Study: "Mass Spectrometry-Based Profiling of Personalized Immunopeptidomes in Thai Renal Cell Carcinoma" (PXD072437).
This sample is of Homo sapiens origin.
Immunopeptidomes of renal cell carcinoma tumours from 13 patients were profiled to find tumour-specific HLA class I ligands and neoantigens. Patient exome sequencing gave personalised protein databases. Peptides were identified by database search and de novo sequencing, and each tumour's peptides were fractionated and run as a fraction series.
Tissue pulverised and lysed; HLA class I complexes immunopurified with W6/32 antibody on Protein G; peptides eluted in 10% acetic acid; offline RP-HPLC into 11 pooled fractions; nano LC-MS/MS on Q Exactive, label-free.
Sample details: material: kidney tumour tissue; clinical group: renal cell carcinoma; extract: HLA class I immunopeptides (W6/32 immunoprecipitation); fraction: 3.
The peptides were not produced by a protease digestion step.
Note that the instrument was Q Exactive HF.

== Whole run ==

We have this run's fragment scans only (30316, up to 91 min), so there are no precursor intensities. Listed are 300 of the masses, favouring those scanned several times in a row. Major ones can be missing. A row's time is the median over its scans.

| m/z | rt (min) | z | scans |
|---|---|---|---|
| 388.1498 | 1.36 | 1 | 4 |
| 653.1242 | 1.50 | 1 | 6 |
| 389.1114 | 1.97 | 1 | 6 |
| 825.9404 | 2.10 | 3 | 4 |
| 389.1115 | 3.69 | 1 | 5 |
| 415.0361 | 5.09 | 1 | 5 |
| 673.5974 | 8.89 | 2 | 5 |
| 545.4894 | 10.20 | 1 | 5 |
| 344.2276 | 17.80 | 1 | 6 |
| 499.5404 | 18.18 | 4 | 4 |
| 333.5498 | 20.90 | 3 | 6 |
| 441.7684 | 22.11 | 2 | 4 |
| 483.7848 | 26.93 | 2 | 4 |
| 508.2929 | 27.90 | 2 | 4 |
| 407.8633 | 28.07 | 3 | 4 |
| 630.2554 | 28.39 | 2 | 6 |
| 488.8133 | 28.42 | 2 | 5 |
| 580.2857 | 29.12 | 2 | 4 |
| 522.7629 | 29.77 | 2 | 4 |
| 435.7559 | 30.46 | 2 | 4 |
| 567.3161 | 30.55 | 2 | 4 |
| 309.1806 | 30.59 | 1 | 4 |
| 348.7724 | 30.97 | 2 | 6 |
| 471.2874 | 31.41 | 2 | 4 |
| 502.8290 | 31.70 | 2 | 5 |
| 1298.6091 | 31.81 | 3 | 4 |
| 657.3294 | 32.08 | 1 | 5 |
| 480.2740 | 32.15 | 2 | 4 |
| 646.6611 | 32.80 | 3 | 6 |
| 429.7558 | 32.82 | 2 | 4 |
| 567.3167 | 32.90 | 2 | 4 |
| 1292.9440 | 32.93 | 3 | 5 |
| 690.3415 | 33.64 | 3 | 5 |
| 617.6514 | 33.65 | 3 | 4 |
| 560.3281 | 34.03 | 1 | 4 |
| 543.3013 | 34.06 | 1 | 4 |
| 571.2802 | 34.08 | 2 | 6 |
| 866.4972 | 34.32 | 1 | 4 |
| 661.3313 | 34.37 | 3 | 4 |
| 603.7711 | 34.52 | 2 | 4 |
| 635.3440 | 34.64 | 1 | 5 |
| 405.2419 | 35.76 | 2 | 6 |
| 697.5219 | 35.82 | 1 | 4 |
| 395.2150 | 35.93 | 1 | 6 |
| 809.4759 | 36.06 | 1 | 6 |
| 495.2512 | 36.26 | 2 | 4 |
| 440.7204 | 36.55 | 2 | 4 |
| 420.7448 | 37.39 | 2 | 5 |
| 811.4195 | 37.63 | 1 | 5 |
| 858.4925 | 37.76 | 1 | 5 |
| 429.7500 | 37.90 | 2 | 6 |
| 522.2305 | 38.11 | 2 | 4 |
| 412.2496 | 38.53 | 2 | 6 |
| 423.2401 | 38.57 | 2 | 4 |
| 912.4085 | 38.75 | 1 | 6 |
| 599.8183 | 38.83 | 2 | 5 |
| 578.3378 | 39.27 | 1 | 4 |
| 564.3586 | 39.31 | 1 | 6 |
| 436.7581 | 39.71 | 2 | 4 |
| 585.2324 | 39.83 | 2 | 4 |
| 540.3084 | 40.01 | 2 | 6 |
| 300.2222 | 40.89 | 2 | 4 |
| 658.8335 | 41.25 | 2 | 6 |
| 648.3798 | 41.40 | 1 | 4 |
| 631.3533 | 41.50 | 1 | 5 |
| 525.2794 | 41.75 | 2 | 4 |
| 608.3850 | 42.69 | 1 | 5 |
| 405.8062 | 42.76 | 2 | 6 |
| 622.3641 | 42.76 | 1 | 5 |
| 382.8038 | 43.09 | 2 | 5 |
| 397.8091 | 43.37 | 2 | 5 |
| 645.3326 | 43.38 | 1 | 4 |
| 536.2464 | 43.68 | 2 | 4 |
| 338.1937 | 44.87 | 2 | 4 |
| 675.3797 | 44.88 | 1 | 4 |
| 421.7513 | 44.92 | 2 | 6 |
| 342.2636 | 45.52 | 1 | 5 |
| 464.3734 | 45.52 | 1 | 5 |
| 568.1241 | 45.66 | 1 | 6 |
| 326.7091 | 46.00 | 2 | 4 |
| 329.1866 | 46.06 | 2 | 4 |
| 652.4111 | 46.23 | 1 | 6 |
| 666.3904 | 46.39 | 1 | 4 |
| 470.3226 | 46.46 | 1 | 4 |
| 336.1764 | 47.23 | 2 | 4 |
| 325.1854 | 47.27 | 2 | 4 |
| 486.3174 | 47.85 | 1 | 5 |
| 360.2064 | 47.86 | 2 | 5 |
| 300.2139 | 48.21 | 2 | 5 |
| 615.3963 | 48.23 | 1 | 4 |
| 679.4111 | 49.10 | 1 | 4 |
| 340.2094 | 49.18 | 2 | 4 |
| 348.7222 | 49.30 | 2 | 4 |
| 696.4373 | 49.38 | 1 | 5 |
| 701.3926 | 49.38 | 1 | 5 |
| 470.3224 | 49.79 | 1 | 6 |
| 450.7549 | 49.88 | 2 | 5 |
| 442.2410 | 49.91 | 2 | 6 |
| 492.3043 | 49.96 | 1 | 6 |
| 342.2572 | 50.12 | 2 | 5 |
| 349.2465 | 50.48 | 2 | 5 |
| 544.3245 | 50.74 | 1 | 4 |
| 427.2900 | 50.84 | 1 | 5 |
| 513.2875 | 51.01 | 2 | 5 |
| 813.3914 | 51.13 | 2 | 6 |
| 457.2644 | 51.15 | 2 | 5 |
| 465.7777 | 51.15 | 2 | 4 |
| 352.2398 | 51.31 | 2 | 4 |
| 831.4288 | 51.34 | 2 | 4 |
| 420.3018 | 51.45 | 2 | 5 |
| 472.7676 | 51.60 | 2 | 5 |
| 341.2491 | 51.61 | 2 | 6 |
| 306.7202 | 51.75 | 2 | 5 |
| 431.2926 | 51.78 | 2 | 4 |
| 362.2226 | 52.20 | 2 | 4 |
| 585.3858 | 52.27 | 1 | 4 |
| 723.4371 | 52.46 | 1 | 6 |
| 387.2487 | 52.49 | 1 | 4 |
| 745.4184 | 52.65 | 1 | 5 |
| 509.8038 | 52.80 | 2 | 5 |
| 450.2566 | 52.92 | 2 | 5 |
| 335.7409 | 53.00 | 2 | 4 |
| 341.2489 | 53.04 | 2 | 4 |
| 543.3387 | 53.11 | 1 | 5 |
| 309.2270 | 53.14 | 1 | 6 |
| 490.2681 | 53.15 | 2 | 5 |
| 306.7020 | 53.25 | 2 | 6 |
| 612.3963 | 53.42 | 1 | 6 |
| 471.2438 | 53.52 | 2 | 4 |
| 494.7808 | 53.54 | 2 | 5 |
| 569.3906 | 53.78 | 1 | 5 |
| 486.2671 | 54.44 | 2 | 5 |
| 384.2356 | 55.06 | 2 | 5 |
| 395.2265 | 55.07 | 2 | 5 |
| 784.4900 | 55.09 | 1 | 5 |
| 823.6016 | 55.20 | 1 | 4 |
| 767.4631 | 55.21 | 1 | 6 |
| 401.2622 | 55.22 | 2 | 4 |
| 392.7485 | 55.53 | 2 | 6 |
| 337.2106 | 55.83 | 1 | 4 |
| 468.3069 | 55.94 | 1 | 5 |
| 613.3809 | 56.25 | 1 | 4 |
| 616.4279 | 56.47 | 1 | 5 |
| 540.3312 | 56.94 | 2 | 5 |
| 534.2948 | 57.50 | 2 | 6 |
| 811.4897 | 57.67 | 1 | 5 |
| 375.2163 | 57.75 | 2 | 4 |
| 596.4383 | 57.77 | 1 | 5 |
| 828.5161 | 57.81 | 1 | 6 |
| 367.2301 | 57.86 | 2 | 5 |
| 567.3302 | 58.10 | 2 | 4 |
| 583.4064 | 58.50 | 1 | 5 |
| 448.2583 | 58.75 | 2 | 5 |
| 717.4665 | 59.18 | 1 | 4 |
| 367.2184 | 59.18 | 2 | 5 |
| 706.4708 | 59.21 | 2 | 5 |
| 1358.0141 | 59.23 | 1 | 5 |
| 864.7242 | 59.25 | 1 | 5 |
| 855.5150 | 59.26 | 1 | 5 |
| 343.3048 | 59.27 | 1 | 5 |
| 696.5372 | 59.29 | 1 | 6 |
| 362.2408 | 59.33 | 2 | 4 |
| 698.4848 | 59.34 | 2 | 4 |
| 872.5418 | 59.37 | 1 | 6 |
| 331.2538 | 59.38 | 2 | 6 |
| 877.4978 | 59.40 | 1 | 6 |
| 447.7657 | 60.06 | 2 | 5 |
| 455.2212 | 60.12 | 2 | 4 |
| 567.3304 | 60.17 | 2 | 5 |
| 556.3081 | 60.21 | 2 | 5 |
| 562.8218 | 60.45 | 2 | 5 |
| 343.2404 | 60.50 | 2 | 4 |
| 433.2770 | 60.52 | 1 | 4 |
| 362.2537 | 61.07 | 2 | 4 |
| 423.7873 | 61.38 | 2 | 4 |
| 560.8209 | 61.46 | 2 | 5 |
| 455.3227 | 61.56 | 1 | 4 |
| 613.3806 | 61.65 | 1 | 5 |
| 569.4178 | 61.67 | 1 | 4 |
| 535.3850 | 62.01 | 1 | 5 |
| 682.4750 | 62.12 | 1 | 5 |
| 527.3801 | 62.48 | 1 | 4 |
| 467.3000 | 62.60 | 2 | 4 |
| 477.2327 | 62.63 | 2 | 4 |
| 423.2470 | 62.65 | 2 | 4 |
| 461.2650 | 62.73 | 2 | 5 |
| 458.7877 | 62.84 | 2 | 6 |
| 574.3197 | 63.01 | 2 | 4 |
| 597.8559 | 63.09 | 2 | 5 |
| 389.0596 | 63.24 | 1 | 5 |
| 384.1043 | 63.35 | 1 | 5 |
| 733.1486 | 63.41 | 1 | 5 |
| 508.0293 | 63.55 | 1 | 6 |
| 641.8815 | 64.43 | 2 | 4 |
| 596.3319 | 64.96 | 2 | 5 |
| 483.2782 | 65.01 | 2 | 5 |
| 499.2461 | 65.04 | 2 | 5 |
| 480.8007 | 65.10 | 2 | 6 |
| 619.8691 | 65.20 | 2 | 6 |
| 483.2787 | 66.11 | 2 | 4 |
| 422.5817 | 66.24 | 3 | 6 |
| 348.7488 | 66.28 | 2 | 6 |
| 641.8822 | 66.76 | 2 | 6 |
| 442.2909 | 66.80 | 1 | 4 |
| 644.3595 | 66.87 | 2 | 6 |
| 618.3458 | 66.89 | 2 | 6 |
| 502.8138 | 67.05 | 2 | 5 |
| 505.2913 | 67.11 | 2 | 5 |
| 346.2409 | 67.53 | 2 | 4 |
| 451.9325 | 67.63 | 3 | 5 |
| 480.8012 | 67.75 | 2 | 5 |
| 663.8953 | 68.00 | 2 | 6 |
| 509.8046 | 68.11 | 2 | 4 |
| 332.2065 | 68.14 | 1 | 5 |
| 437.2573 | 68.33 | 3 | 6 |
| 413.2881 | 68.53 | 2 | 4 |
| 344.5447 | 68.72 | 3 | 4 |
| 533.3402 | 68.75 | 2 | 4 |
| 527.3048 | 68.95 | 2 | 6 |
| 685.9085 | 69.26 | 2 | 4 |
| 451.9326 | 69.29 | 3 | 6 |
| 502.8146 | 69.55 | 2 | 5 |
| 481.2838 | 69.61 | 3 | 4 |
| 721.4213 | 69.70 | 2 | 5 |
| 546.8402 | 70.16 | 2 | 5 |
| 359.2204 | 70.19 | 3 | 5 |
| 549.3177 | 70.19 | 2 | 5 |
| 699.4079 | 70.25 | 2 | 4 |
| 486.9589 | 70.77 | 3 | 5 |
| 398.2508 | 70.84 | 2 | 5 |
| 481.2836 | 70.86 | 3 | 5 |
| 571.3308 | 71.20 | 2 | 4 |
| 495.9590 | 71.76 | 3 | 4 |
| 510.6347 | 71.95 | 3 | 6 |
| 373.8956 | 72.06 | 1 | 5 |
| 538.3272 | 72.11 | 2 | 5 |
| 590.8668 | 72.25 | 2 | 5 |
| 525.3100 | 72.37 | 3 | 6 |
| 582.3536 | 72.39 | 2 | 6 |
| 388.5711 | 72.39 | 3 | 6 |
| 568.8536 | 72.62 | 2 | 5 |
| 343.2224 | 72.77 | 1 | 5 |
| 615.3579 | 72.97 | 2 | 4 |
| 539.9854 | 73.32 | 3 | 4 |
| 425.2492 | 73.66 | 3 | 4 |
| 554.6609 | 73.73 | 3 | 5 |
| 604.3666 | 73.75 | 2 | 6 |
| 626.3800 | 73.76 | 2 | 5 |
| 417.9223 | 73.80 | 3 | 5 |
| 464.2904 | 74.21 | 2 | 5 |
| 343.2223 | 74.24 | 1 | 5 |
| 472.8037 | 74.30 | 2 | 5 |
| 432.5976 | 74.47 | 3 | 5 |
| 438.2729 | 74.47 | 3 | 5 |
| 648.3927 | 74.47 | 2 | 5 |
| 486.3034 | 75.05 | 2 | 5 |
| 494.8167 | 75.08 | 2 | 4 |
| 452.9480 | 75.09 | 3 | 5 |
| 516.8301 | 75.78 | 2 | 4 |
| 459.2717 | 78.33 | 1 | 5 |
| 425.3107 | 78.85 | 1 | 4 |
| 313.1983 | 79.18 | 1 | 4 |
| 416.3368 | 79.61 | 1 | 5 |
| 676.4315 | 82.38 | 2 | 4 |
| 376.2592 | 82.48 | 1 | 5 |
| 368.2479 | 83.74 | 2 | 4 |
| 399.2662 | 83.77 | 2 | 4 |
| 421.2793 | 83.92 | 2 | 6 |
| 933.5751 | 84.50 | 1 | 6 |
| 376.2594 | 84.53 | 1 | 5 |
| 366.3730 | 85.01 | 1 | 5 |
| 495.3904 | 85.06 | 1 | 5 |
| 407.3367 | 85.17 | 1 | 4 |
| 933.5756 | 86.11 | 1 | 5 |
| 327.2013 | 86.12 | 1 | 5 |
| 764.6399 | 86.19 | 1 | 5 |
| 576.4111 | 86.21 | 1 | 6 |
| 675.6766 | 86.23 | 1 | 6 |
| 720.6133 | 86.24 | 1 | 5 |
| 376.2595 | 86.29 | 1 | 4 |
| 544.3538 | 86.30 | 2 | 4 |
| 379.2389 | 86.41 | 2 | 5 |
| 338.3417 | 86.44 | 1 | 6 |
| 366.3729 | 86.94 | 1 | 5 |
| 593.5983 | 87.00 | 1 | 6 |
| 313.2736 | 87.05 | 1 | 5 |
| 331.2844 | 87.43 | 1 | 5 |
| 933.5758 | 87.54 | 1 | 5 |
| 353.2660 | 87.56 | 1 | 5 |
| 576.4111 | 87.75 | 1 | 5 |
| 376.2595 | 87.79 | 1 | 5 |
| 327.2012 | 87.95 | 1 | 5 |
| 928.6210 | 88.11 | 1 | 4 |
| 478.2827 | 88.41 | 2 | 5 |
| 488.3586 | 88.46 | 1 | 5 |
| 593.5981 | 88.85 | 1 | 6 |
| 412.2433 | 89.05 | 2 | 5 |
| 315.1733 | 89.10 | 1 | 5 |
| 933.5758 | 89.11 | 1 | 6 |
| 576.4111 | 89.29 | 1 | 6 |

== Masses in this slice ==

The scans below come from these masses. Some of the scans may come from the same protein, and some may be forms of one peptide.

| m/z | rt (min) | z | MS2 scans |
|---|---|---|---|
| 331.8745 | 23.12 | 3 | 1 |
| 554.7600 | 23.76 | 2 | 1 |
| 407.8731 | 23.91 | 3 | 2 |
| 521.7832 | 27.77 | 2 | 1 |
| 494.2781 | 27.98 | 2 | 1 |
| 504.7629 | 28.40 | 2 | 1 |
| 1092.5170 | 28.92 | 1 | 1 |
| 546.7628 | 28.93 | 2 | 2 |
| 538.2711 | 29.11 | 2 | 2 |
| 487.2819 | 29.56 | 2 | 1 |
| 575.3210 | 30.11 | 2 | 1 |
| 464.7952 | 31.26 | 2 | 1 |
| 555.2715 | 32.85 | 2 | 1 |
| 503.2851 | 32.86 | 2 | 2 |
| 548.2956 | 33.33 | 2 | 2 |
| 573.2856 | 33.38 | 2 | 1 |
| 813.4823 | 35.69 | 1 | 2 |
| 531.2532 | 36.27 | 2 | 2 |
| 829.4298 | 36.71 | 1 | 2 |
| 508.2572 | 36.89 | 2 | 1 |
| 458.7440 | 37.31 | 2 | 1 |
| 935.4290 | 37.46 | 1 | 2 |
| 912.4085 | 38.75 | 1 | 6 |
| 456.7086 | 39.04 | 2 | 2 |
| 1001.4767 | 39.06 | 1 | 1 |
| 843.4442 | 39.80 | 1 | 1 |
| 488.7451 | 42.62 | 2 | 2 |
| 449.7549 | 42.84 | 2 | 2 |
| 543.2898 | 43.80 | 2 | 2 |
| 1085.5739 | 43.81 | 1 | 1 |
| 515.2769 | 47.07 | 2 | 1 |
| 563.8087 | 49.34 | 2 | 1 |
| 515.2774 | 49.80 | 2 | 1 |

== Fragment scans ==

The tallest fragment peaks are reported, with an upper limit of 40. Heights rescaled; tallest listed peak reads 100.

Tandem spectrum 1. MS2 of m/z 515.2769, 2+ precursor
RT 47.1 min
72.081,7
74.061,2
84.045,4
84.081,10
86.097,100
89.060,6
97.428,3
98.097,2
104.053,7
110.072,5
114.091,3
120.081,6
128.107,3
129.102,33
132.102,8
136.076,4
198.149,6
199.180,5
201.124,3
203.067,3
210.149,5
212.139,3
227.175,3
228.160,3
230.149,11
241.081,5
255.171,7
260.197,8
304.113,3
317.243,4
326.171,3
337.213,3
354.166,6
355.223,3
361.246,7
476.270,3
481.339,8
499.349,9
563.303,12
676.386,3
Call: (pyro)-QELLSDTKL
ID confidence: near certain
Peak assignments:
mz,ion
132.102,y1 +L
260.197,y2 +K
361.246,y3 +T
476.270,y4 +D
563.303,y5 +S
676.386,y6 +L
241.081,b2 +(pyro)-QE
354.166,b3 +L
114.091,y1-H2O
84.045,a1
326.171,a3
199.180,internal LL-CO
201.124,internal LS
203.067,internal SD
212.139,internal TK-H2O
227.175,internal LL
230.149,internal TK
304.113,internal SDT
74.061,imm. T
84.081,imm. K-NH3
86.097,imm. L/I

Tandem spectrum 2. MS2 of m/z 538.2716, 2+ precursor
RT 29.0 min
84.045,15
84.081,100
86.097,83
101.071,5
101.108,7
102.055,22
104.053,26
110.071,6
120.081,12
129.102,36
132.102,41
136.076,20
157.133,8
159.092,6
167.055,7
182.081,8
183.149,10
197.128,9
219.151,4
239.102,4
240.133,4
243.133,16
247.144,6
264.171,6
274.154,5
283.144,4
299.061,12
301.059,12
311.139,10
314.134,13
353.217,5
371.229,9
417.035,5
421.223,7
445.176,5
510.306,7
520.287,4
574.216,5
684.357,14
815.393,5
Call: KELPTDMEL
ID confidence: near certain
Peak assignments:
mz,ion
132.102,y1 +L
371.229,b3 +KEL
684.357,b6 +PTD
815.393,b7 +M
243.133,y2-H2O
240.133,b2-H2O
353.217,b3-H2O
101.108,a1
314.134,internal PTD
445.176,internal PTDM
574.216,internal PTDME
84.045,imm. E-H2O
84.081,imm. K-NH3
86.097,imm. L/I
102.055,imm. E
104.053,imm. M

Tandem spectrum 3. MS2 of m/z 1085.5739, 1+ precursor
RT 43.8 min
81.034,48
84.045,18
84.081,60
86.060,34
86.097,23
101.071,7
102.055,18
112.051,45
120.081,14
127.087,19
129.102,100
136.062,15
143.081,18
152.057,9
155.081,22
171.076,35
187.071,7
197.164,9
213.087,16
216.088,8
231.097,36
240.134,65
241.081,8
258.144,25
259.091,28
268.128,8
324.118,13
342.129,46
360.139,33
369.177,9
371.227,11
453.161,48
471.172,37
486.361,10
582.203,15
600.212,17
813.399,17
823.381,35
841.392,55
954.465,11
Call: (pyro)-QETEEKILL
ID confidence: near certain
Peak assignments:
mz,ion
486.361,y4
241.081,b2 +(pyro)-QE
342.129,b3 +T
471.172,b4 +E
600.212,b5 +E
841.392,b7 +KI
954.465,b8 +L
453.161,b4-H2O
582.203,b5-H2O
823.381,b7-H2O
84.045,a1
213.087,a2
813.399,a7
360.139,internal ETE
371.227,internal EKI
84.081,imm. K-NH3
86.097,imm. L/I
101.071,imm. Q
102.055,imm. E

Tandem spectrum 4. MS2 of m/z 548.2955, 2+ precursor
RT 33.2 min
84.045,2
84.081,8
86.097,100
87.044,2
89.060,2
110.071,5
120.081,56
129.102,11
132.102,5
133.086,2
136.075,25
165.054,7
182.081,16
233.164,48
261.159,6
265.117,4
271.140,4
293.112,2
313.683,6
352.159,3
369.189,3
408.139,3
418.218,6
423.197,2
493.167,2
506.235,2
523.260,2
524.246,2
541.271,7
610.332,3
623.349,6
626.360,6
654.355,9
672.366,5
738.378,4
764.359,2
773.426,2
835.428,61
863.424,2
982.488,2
Call: IFPDRATLY
ID confidence: near certain
Peak assignments:
mz,ion
182.081,y1 +Y
623.349,y5
738.378,y6 +D
835.428,y7 +P
418.218,y7(2+)
982.488,y8 +F
261.159,b2 +IF
233.164,a2
369.189,internal PDR
541.271,internal PDRAT
654.355,internal PDRATL
86.097,imm. L/I
120.081,imm. F
136.075,imm. Y

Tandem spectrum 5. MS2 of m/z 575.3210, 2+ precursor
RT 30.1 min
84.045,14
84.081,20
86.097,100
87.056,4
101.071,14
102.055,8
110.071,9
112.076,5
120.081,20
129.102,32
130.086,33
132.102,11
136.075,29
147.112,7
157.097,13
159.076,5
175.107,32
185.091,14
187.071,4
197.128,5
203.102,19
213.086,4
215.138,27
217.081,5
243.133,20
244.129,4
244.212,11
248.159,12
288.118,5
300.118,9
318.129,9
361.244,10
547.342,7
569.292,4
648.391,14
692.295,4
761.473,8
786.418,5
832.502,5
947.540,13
Call: TTDALTSVLTK
ID confidence: near certain
Peak assignments:
mz,ion
147.112,y1 +K
248.159,y2 +T
361.244,y3 +L
547.342,y5 +SV
648.391,y6 +T
761.473,y7 +L
832.502,y8 +A
947.540,y9 +D
203.102,b2 +TT
318.129,b3 +D
129.102,y1-H2O
130.086,y1-NH3
185.091,b2-H2O
300.118,b3-H2O
175.107,a2
159.076,internal DA-CO
187.071,internal DA
197.128,internal LT-H2O
215.138,internal LT
217.081,internal TD
288.118,internal TDA
84.081,imm. K-NH3
86.097,imm. L/I

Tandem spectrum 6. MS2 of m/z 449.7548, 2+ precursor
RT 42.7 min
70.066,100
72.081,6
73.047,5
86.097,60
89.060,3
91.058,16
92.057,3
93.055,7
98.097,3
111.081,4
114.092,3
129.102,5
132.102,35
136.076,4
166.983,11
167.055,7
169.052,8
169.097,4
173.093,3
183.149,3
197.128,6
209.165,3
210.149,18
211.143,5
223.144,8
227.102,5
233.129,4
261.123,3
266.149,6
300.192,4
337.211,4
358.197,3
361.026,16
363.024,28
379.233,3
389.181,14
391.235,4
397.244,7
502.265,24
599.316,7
Call: LPYQPPAL
ID confidence: likely
Other possibilities: ITWTPPAI, long shot
Another sequence also explains some of the peaks.
Peak assignments for the first candidate:
mz,ion
132.102,y1 +L
300.192,y3 +PA
397.244,y4 +P
211.143,b2 +LP
502.265,b4 +YQ
599.316,b5 +P
114.092,y1-H2O
379.233,y4-H2O
183.149,a2
169.097,internal PA
233.129,internal PY-CO
261.123,internal PY
266.149,internal PPA
389.181,internal PYQ
70.066,imm. P
86.097,imm. L/I
136.076,imm. Y

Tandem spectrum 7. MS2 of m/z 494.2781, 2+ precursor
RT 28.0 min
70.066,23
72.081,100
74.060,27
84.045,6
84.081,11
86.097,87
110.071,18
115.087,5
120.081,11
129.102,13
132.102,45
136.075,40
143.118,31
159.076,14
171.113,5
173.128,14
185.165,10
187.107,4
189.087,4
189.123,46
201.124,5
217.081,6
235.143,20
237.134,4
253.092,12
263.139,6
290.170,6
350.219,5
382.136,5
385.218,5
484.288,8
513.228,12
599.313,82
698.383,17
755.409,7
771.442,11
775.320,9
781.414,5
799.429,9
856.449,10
Call: REVVDVTGL
ID confidence: near certain
Peak assignments:
mz,ion
132.102,y1 +L
189.123,y2 +G
290.170,y3 +T
385.218,b3 +REV
484.288,b4 +V
599.313,b5 +D
698.383,b6 +V
799.429,b7 +T
856.449,b8 +G
171.113,y2-H2O
781.414,b7-H2O
159.076,internal TG
173.128,internal VT-CO
201.124,internal VT
72.081,imm. V
74.060,imm. T
84.045,imm. E-H2O
86.097,imm. L/I

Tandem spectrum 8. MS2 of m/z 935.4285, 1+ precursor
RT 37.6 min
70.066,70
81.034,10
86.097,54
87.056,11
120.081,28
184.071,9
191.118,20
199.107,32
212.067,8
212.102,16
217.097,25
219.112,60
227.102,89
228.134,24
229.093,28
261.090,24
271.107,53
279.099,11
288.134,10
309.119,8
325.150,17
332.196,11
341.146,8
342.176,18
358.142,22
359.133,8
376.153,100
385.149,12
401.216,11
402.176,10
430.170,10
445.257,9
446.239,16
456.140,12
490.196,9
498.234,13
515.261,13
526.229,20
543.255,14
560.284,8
Call: FALNNPEM
ID confidence: near certain
Peak assignments:
mz,ion
279.099,y2 +EM
376.153,y3 +P
490.196,y4 +N
219.112,b2 +FA
332.196,b3 +L
446.239,b4 +N
560.284,b5 +N
261.090,y2-H2O
358.142,y3-H2O
543.255,b5-NH3
191.118,a2
199.107,internal PE-CO
212.102,internal NP
227.102,internal PE
228.134,internal LN
229.093,internal NN
341.146,internal NPE
342.176,internal LNN
70.066,imm. P
86.097,imm. L/I
87.056,imm. N
120.081,imm. F

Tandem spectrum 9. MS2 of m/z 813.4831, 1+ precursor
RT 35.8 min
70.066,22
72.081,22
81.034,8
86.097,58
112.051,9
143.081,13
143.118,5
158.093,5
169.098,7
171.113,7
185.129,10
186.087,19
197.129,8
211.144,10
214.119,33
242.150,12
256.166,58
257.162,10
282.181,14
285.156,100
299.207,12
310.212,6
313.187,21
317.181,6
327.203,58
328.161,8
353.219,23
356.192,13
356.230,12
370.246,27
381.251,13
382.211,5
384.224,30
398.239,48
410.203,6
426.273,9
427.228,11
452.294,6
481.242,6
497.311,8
Call: AAIAAVNAL
ID confidence: very likely
Other possibilities: LGAALAGGAL, long shot; VAAAIAQGI, long shot
Another sequence also explains some of the peaks.
Peak assignments for the first candidate:
mz,ion
317.181,y3 +NAL
143.081,b2 +AA
256.166,b3 +I
327.203,b4 +A
398.239,b5 +A
497.311,b6 +V
185.129,y2-H2O
299.207,a4
370.246,a5
242.150,internal AAV
285.156,internal AVN
356.192,internal AAVN
72.081,imm. V
86.097,imm. L/I

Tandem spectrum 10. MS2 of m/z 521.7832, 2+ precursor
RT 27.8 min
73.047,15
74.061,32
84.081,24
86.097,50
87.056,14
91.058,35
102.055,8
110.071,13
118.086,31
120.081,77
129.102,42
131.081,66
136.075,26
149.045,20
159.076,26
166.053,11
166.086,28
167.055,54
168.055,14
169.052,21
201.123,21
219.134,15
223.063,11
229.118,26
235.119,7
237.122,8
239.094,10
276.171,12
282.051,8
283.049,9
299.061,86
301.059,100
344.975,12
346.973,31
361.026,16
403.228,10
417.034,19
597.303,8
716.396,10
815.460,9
Call: SAFKYINTV
ID confidence: near certain
Peak assignments:
mz,ion
118.086,y1 +V
219.134,y2 +T
159.076,b2 +SA
597.303,b5 +FKY
201.123,y2-H2O
131.081,a2
74.061,imm. T
84.081,imm. K-NH3
86.097,imm. L/I
87.056,imm. N
120.081,imm. F
136.075,imm. Y

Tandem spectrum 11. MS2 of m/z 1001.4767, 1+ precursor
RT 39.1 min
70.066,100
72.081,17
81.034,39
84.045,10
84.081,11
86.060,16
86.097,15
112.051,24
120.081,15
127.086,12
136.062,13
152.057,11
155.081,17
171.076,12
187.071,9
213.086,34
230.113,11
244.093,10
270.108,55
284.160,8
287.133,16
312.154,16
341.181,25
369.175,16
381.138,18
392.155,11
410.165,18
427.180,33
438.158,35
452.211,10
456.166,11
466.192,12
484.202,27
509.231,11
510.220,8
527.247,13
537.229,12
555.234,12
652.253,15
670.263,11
Call: GEGPDVDVTL
ID confidence: near certain
Peak assignments:
mz,ion
187.071,b2 +GE
244.093,b3 +G
456.166,b5 +PD
555.234,b6 +V
670.263,b7 +D
438.158,b5-H2O
537.229,b6-H2O
652.253,b7-H2O
270.108,internal GPD
312.154,internal PDV
369.175,internal GPDV
427.180,internal PDVD
70.066,imm. P
72.081,imm. V
84.045,imm. E-H2O
86.097,imm. L/I

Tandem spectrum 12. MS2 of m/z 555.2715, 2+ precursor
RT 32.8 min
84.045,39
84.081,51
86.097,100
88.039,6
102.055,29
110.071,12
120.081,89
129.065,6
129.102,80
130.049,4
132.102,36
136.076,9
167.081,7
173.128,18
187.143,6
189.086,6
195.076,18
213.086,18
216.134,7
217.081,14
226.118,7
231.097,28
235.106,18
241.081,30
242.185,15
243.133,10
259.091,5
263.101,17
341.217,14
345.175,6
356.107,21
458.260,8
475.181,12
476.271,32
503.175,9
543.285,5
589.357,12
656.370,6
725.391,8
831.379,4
Call: EEDFIKSEL
ID confidence: near certain
Peak assignments:
mz,ion
132.102,y1 +L
476.271,y4 +KSE
589.357,y5 +I
259.091,b2 +EE
243.133,y2-H2O
458.260,y4-H2O
241.081,b2-H2O
356.107,b3-H2O
503.175,b4-H2O
831.379,b7-H2O
102.055,a1
231.097,a2
189.086,internal SE-CO
216.134,internal KS
217.081,internal SE
235.106,internal DF-CO
242.185,internal IK
263.101,internal DF
345.175,internal KSE
84.045,imm. E-H2O
84.081,imm. K-NH3
86.097,imm. L/I
88.039,imm. D
120.081,imm. F

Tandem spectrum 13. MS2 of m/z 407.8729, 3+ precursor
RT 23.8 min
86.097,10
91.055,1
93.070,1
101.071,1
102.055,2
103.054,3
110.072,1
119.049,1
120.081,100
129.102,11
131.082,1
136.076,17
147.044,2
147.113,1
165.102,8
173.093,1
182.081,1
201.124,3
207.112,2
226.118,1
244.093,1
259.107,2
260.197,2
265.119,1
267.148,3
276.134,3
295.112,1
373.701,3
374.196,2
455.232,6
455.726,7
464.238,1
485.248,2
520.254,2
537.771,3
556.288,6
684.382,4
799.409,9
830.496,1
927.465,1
Call: FFQDKARFY
ID confidence: near certain
Peak assignments:
mz,ion
182.081,y1 +Y
485.248,y3 +RF
556.288,y4 +A
684.382,y5 +K
799.409,y6 +D
927.465,y7 +Q
464.238,y7(2+)
537.771,y8(2+) +F
455.232,y7-H2O(2+)
455.726,y7-NH3(2+)
267.148,a2
244.093,internal QD
276.134,internal FQ
101.071,imm. Q
120.081,imm. F
136.076,imm. Y

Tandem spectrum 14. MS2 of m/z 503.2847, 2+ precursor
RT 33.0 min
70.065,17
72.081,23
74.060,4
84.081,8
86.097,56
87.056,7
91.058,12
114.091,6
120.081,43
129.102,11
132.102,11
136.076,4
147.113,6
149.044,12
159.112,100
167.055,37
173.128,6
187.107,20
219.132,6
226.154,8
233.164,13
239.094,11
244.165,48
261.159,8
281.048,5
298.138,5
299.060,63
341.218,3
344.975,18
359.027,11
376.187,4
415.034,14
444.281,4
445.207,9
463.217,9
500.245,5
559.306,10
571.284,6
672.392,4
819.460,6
Call: SVFIDSIPK
ID confidence: near certain
Peak assignments:
mz,ion
147.113,y1 +K
244.165,y2 +P
444.281,y4 +SI
559.306,y5 +D
672.392,y6 +I
819.460,y7 +F
187.107,b2 +SV
129.102,y1-H2O
226.154,y2-H2O
159.112,a2
233.164,internal FI-CO
261.159,internal FI
376.187,internal FID
463.217,internal FIDS
70.065,imm. P
72.081,imm. V
84.081,imm. K-NH3
86.097,imm. L/I
120.081,imm. F

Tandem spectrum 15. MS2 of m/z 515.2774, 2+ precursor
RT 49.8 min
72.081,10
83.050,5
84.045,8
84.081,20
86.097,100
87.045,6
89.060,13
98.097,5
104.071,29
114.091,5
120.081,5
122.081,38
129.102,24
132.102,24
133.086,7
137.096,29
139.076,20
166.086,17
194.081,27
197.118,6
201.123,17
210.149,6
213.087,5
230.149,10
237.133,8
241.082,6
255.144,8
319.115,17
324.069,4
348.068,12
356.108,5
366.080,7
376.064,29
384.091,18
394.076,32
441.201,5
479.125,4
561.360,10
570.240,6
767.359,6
Call: (pyro)-QEDITKSLL
ID confidence: near certain
Peak assignments:
mz,ion
132.102,y1 +L
561.360,y5
241.082,b2 +(pyro)-QE
356.108,b3 +D
570.240,b5 +IT
114.091,y1-H2O
767.359,b7-H2O
84.045,a1
213.087,a2
84.081,imm. K-NH3
86.097,imm. L/I

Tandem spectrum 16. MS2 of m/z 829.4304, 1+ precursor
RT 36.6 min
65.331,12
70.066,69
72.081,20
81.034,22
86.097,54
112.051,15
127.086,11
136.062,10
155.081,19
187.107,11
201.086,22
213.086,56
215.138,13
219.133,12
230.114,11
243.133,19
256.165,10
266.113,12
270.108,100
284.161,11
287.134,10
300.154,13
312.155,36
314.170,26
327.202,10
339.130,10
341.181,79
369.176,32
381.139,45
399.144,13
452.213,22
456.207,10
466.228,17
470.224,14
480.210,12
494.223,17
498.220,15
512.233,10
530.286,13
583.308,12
Call: LEGPDVSL
ID confidence: near certain
Peak assignments:
mz,ion
219.133,y2 +SL
530.286,y5 +PDV
243.133,b2 +LE
300.154,b3 +G
512.233,b5 +PD
494.223,b5-H2O
215.138,a2
270.108,internal GPD
312.155,internal PDV
369.176,internal GPDV
70.066,imm. P
72.081,imm. V
86.097,imm. L/I

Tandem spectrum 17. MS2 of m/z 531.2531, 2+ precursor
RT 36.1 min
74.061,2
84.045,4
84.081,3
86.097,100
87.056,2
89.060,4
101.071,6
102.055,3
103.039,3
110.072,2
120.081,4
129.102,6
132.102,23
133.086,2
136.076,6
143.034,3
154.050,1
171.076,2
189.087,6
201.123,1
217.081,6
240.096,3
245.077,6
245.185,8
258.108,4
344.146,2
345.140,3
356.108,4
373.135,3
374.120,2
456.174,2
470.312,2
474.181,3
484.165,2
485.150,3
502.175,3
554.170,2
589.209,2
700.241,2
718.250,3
Call: SEQEDEVLL
ID confidence: near certain
Peak assignments:
mz,ion
132.102,y1 +L
245.185,y2 +L
217.081,b2 +SE
345.140,b3 +Q
474.181,b4 +E
589.209,b5 +D
718.250,b6 +E
456.174,b4-H2O
700.241,b6-H2O
189.087,a2
240.096,internal EQ-H2O
245.077,internal ED
258.108,internal EQ
344.146,internal DEV
356.108,internal EDE-H2O
373.135,internal QED
374.120,internal EDE
502.175,internal EQED
84.045,imm. E-H2O
86.097,imm. L/I
101.071,imm. Q
102.055,imm. E

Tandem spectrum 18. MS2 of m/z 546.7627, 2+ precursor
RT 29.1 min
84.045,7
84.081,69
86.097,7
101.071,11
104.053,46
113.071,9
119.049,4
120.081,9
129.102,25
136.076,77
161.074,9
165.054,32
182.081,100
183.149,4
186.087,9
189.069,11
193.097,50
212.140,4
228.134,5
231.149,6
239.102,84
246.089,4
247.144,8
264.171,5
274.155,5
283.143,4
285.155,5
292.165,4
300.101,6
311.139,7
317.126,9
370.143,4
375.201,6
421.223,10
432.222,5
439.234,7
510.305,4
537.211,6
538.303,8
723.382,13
Call: KYFVQGMGY
ID confidence: near certain
Peak assignments:
mz,ion
182.081,y1 +Y
239.102,y2 +G
370.143,y3 +M
292.165,b2 +KY
439.234,b3 +F
538.303,b4 +V
723.382,b6 +QG
274.155,b2-H2O
421.223,b3-H2O
264.171,a2
510.305,a4
161.074,internal GM-CO
186.087,internal QG
189.069,internal GM
228.134,internal VQ
246.089,internal GMG
247.144,internal FV
283.143,internal YF-CO
285.155,internal VQG
311.139,internal YF
317.126,internal QGM
375.201,internal FVQ
432.222,internal FVQG
84.045,imm. Q-NH3
84.081,imm. K-NH3
101.071,imm. Q
104.053,imm. M
120.081,imm. F
136.076,imm. Y

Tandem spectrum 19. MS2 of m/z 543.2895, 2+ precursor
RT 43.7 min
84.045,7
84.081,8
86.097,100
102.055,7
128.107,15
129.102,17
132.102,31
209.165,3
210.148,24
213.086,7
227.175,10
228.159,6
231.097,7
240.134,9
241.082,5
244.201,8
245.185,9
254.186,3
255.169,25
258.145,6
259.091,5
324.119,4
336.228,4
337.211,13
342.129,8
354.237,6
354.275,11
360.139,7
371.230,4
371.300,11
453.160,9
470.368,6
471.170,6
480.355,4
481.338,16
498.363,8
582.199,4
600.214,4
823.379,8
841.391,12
The same neutral mass as scan 3, at another charge and at about the same time. Shared peaks include that scan's b2, b3, b4, b5 and b7.
Call: (pyro)-QETEEKILL
ID confidence: near certain
Peak assignments:
mz,ion
132.102,y1 +L
245.185,y2 +L
241.082,b2 +(pyro)-QE
342.129,b3 +T
471.170,b4 +E
600.214,b5 +E
841.391,b7 +KI
227.175,y2-H2O
324.119,b3-H2O
453.160,b4-H2O
582.199,b5-H2O
823.379,b7-H2O
84.045,a1
213.086,a2
231.097,internal ET
240.134,internal EK-H2O
258.145,internal EK
259.091,internal EE
360.139,internal ETE
371.230,internal EKI
84.081,imm. K-NH3
86.097,imm. L/I
102.055,imm. E

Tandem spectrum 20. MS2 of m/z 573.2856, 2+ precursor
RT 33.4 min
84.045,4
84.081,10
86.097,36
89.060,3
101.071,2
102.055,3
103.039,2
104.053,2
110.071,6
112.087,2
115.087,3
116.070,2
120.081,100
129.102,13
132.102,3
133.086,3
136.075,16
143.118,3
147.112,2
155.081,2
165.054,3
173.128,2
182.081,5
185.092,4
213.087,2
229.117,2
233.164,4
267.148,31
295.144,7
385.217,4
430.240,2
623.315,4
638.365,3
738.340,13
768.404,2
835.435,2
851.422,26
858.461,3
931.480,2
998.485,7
Call: FFIDRPSTY
ID confidence: near certain
Peak assignments:
mz,ion
182.081,y1 +Y
623.315,y5
738.340,y6 +D
851.422,y7 +I
998.485,y8 +F
295.144,b2 +FF
267.148,a2
185.092,internal PS
229.117,internal ID
385.217,internal IDR
86.097,imm. L/I
112.087,imm. R-NH3
120.081,imm. F
136.075,imm. Y

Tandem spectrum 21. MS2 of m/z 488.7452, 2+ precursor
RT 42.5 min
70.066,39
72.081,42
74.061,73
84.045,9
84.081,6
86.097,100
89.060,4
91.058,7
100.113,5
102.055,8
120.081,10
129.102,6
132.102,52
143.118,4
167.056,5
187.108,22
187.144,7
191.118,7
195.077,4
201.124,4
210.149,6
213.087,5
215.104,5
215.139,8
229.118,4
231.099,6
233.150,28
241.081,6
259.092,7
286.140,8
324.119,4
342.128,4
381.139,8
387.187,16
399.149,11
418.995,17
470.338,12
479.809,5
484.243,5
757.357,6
Call: EETGIDVTL
ID confidence: very likely
Peak assignments:
mz,ion
132.102,y1 +L
233.150,y2 +T
259.092,b2 +EE
215.139,y2-H2O
241.081,b2-H2O
342.128,b3-H2O
399.149,b4-H2O
102.055,a1
231.099,a2
187.108,internal DV-CO
201.124,internal VT
215.104,internal DV
229.118,internal ID
286.140,internal GID
387.187,internal TGID
72.081,imm. V
74.061,imm. T
84.045,imm. E-H2O
86.097,imm. L/I

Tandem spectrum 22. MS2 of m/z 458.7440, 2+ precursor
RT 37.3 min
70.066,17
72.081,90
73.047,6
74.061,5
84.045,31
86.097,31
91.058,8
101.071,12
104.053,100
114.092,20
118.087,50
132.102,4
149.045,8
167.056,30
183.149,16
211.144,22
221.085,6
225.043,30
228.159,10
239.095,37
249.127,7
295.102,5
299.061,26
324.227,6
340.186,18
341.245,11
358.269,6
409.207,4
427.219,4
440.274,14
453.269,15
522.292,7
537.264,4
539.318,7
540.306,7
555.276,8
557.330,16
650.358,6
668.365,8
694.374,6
Call: LPIESQMV
ID confidence: near certain
Peak assignments:
mz,ion
118.087,y1 +V
249.127,y2 +M
211.144,b2 +LP
324.227,b3 +I
453.269,b4 +E
540.306,b5 +S
668.365,b6 +Q
522.292,b5-H2O
650.358,b6-H2O
183.149,a2
340.186,internal PIE
427.219,internal PIES
555.276,internal PIESQ
70.066,imm. P
72.081,imm. V
84.045,imm. E-H2O
86.097,imm. L/I
101.071,imm. Q
104.053,imm. M

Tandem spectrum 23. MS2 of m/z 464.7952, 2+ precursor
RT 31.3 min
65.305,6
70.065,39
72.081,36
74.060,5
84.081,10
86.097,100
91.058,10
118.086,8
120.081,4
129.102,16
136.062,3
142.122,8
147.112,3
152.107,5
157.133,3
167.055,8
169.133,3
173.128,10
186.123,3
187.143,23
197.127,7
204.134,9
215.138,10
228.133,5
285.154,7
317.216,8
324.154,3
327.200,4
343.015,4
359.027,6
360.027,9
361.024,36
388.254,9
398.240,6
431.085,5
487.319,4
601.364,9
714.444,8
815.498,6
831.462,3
Call: LTLNVALGK
ID confidence: near certain
Peak assignments:
mz,ion
147.112,y1 +K
204.134,y2 +G
317.216,y3 +L
388.254,y4 +A
487.319,y5 +V
601.364,y6 +N
714.444,y7 +L
815.498,y8 +T
215.138,b2 +LT
129.102,y1-H2O
186.123,y2-H2O
197.127,b2-H2O
187.143,a2
228.133,internal LN
285.154,internal NVA
327.200,internal LNV
398.240,internal LNVA
72.081,imm. V
74.060,imm. T
84.081,imm. K-NH3
86.097,imm. L/I

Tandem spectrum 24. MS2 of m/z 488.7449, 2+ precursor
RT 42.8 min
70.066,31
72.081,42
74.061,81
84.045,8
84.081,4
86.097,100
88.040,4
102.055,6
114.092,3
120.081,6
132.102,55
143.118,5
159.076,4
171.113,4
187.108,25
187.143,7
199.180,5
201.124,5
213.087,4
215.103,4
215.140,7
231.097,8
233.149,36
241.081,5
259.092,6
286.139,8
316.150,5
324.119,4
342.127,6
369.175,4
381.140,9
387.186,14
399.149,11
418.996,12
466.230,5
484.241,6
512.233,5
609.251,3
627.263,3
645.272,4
Same precursor as scan 21 and at about the same time. Recurring here: that scan's b2, y1 and y2.
Call: EETGIDVTL
ID confidence: near certain
Peak assignments:
mz,ion
132.102,y1 +L
233.149,y2 +T
259.092,b2 +EE
645.272,b6
114.092,y1-H2O
215.140,y2-H2O
241.081,b2-H2O
342.127,b3-H2O
399.149,b4-H2O
512.233,b5-H2O
627.263,b6-H2O
102.055,a1
231.097,a2
143.118,internal GI-CO
159.076,internal TG
171.113,internal GI
187.108,internal DV-CO
201.124,internal VT
215.103,internal DV
286.139,internal GID
316.150,internal DVT
387.186,internal TGID
72.081,imm. V
74.061,imm. T
84.045,imm. E-H2O
86.097,imm. L/I
88.040,imm. D

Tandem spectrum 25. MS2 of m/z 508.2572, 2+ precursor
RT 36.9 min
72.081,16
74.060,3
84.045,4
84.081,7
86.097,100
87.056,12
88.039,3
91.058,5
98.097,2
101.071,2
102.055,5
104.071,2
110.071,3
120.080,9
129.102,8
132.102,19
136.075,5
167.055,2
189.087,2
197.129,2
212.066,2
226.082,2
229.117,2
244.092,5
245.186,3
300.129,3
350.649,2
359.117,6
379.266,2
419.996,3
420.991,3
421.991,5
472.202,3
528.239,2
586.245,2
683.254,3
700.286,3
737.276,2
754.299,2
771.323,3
Call: NEDLNNAIL
ID confidence: near certain
Peak assignments:
mz,ion
132.102,y1 +L
245.186,y2 +I
244.092,b2 +NE
359.117,b3 +D
472.202,b4 +L
586.245,b5 +N
700.286,b6 +N
771.323,b7 +A
226.082,b2-H2O
683.254,b6-NH3
754.299,b7-NH3
87.056,a1
229.117,internal DL
300.129,internal NNA
84.045,imm. E-H2O
86.097,imm. L/I
88.039,imm. D
102.055,imm. E

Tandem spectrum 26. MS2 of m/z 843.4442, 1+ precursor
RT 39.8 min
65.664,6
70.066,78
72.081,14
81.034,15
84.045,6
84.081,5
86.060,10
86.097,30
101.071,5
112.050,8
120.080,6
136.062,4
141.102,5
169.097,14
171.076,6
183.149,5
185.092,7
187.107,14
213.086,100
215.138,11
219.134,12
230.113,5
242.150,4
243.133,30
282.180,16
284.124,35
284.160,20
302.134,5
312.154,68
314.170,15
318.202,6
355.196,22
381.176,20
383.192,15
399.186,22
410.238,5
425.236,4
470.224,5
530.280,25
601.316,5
Call: IEAPDVSL
ID confidence: near certain
Peak assignments:
mz,ion
219.134,y2 +SL
318.202,y3 +V
530.280,y5 +PD
601.316,y6 +A
243.133,b2 +IE
314.170,b3 +A
215.138,a2
284.124,internal APD
302.134,internal DVS
312.154,internal PDV
383.192,internal APDV
399.186,internal PDVS
70.066,imm. P
72.081,imm. V
84.045,imm. E-H2O
86.097,imm. L/I

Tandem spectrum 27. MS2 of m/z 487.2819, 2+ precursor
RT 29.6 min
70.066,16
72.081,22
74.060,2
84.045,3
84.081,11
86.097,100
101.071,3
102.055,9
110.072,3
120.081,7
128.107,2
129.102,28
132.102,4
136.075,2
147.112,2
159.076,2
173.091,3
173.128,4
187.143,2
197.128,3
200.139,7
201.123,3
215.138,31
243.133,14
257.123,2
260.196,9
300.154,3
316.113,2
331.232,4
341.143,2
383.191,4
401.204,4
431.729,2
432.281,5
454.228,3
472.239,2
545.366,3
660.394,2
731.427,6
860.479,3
Call: LEADITAKL
ID confidence: very likely
Peak assignments:
mz,ion
132.102,y1 +L
260.196,y2 +K
331.232,y3 +A
432.281,y4 +T
545.366,y5 +I
660.394,y6 +D
731.427,y7 +A
860.479,y8 +E
243.133,b2 +LE
215.138,a2
173.091,internal TA
200.139,internal AK
300.154,internal ADI
316.113,internal EAD
401.204,internal ADIT
74.060,imm. T
84.045,imm. E-H2O
84.081,imm. K-NH3
86.097,imm. L/I
102.055,imm. E

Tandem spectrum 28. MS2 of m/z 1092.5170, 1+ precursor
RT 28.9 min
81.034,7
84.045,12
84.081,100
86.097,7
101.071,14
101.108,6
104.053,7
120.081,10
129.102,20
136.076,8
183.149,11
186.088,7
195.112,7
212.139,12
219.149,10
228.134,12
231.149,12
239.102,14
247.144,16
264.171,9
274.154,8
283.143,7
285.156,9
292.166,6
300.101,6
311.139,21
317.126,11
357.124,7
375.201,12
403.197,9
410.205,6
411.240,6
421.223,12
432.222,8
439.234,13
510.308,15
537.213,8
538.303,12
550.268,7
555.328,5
Same neutral mass as scan 18, at another charge and at about the same time. The peaks in common include that scan's b2, b3, b4 and y2.
Call: KYFVQGMGY
ID confidence: near certain
Peak assignments:
mz,ion
239.102,y2 +GY
292.166,b2 +KY
439.234,b3 +F
538.303,b4 +V
101.108,a1
264.171,a2
411.240,a3
510.308,a4
84.045,imm. Q-NH3
84.081,imm. K-NH3
101.071,imm. Q
104.053,imm. M
120.081,imm. F
136.076,imm. Y

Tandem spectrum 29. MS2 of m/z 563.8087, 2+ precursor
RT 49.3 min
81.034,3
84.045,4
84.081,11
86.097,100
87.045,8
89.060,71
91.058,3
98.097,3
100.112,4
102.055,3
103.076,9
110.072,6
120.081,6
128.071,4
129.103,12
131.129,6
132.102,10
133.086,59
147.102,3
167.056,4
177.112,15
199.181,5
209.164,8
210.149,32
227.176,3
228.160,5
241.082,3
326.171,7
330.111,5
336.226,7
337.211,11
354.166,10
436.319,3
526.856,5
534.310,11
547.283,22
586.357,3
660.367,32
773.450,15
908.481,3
Call: (pyro)-QEIIIRDGSL
ID confidence: near certain
Peak assignments:
mz,ion
132.102,y1 +L
547.283,y5
660.367,y6 +I
773.450,y7 +I
241.082,b2 +(pyro)-QE
354.166,b3 +I
908.481,b8
84.045,a1
326.171,a3
86.097,imm. L/I
102.055,imm. E

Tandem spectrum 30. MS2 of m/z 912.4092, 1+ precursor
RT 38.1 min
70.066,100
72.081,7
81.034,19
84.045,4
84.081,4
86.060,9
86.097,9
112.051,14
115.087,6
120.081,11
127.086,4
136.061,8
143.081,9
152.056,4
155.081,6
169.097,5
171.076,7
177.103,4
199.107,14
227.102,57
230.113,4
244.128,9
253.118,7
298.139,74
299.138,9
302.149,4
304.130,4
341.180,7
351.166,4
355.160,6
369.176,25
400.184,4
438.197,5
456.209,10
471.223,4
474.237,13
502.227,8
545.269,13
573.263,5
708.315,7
Call: GFPEAASSF
ID confidence: near certain
Peak assignments:
mz,ion
253.118,y2 +SF
708.315,y7
302.149,b3 +GFP
502.227,b5 +EA
573.263,b6 +A
177.103,a2
545.269,a6
230.113,internal AAS
298.139,internal PEA
369.176,internal PEAA
456.209,internal PEAAS
70.066,imm. P
84.045,imm. E-H2O
120.081,imm. F

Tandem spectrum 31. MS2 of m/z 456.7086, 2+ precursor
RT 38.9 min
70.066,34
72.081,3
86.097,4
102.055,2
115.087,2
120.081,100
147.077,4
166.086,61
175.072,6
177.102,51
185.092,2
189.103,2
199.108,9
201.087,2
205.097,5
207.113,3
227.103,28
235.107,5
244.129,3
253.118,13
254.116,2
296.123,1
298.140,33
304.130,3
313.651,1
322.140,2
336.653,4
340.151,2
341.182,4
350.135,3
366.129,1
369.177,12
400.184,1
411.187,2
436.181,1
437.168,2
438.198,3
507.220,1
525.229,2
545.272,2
Call: GFPEAASSF
ID confidence: near certain
Peak assignments:
mz,ion
166.086,y1 +F
253.118,y2 +S
340.151,y3 +S
411.187,y4 +A
205.097,b2 +GF
235.107,y2-H2O
322.140,y3-H2O
177.102,a2
147.077,internal SS-CO
175.072,internal SS
199.108,internal PE-CO
201.087,internal EA
227.103,internal PE
298.140,internal PEA
369.177,internal PEAA
70.066,imm. P
102.055,imm. E
120.081,imm. F

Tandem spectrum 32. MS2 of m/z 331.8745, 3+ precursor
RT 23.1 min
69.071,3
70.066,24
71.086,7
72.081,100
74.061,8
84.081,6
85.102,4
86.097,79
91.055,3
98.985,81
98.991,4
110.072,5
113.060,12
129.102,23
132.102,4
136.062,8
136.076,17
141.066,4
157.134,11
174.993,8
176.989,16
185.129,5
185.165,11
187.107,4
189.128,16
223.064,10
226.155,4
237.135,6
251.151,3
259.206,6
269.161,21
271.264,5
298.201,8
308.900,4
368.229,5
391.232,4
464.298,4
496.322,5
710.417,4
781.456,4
Call: VLADVKVHI
ID confidence: near certain
Peak assignments:
mz,ion
132.102,y1 +I
269.161,y2 +H
368.229,y3 +V
496.322,y4 +K
298.201,y5(2+) +V
710.417,y6 +D
781.456,y7 +A
391.232,y7(2+)
251.151,y2-H2O
185.165,a2
157.134,internal LA-CO
185.129,internal LA
237.135,internal VH
464.298,internal VKVH
72.081,imm. V
84.081,imm. K-NH3
86.097,imm. L/I
110.072,imm. H

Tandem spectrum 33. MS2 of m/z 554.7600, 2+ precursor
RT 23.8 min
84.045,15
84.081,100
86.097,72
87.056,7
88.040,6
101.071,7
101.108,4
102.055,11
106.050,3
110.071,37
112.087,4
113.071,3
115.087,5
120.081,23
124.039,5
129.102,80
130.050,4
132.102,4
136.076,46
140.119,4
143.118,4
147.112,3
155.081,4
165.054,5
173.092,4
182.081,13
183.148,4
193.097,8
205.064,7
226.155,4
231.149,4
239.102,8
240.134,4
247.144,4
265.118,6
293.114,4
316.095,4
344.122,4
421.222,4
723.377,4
Compared with scan 18, the neutral mass is about 15.99 Da heavier. Recurring here: that scan's b6, y1 and y2.
Call: KYFVQGM(ox)GY
ID confidence: very likely
Peak assignments:
mz,ion
182.081,y1 +Y
239.102,y2 +G
723.377,b6
421.222,b3-H2O
101.108,a1
84.045,imm. Q-NH3
84.081,imm. K-NH3
101.071,imm. Q
120.081,imm. F
136.076,imm. Y

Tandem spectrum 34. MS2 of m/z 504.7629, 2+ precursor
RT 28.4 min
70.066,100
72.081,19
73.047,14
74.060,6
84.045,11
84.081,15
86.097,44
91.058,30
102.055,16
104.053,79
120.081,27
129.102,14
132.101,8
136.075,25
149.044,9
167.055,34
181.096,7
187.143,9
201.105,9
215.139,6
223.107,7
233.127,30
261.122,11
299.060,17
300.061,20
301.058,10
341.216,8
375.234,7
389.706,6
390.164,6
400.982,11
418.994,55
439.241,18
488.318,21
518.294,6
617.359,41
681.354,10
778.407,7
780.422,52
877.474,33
Call: MPYELTRV
ID confidence: near certain
Peak assignments:
mz,ion
375.234,y3 +TRV
488.318,y4 +L
617.359,y5 +E
780.422,y6 +Y
877.474,y7 +P
439.241,y7(2+)
201.105,a2
187.143,internal LT-CO
215.139,internal LT
233.127,internal PY-CO
261.122,internal PY
390.164,internal PYE
70.066,imm. P
72.081,imm. V
74.060,imm. T
84.045,imm. E-H2O
86.097,imm. L/I
102.055,imm. E
104.053,imm. M
136.075,imm. Y

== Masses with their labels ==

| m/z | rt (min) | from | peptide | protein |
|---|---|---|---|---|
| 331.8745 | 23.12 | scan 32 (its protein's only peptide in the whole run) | VLADVKVHI | PNO1 (rests on one peptide) |
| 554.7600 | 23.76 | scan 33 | KYFVQGM(ox)GY | NDRG1 |
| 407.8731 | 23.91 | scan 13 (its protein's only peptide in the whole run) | FFQDKARFY | PARP14 (rests on one peptide) |
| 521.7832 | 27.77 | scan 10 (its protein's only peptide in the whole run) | SAFKYINTV | EDNRA (rests on one peptide) |
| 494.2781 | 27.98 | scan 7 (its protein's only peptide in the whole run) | REVVDVTGL | HNF1B (rests on one peptide) |
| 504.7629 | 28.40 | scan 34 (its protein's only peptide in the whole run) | MPYELTRV | PTPRF (rests on one peptide) |
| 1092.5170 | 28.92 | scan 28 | KYFVQGMGY | NDRG1 |
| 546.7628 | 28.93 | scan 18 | KYFVQGMGY | NDRG1 |
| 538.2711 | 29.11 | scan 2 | KELPTDMEL | AKAP13 |
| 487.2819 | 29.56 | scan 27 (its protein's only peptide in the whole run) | LEADITAKL | EEF2KMT (rests on one peptide) |
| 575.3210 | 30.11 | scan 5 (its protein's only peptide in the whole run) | TTDALTSVLTK | ANK3 (rests on one peptide) |
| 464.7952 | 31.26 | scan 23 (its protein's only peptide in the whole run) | LTLNVALGK | OGFOD2 (rests on one peptide) |
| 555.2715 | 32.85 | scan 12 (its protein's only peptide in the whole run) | EEDFIKSEL | COTL1 (rests on one peptide) |
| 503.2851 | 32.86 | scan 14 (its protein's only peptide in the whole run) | SVFIDSIPK | ENKUR (rests on one peptide) |
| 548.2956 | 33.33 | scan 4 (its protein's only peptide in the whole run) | IFPDRATLY | PRMT1 (rests on one peptide) |
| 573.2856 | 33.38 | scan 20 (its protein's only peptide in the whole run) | FFIDRPSTY | KCTD14 (rests on one peptide) |
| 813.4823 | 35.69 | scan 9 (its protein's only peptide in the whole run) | AAIAAVNAL | RBM39 (rests on one peptide) |
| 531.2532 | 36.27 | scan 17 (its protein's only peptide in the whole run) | SEQEDEVLL | NUDT4 (or a close relative) (rests on one peptide) |
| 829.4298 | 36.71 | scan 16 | LEGPDVSL | AHNAK |
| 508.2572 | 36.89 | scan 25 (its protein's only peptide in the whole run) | NEDLNNAIL | TOM1L1 (rests on one peptide) |
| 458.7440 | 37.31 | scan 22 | LPIESQMV | SNRNP200 |
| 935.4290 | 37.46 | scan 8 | FALNNPEM | NDRG1 |
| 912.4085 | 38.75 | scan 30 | GFPEAASSF | SCP2 |
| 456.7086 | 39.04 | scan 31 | GFPEAASSF | SCP2 |
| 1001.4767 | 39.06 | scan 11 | GEGPDVDVTL | AHNAK |
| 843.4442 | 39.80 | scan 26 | IEAPDVSL | AHNAK |
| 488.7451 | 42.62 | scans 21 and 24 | EETGIDVTL | AHNAK |
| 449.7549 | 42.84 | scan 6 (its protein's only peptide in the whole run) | LPYQPPAL (uncertain) | SNAPC4, if the peptide is right (rests on one peptide) |
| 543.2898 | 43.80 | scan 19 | (pyro)-QETEEKILL | SMARCA2 |
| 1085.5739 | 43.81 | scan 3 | (pyro)-QETEEKILL | SMARCA2 |
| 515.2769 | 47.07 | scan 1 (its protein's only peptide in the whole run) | (pyro)-QELLSDTKL | ABCF2 (rests on one peptide) |
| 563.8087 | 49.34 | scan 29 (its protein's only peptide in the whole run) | (pyro)-QEIIIRDGSL | WDCP (rests on one peptide) |
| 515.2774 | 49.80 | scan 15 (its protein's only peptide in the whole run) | (pyro)-QEDITKSLL | IMPA1 (rests on one peptide) |

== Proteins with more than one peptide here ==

- Scans 8, 18, 28 and 33: 2 peptides of Protein NDRG1 (NDRG1, Q92597). These scans cover residues 149-156 and 306-314 of its 394 residues.
- Scans 11, 16, 21, 24 and 26: 4 peptides of Neuroblast differentiation-associated protein AHNAK (AHNAK, Q09666). These scans cover residues 447-455, 1164-1171, 4331-4340 and 5273-5280 of its 5890 residues.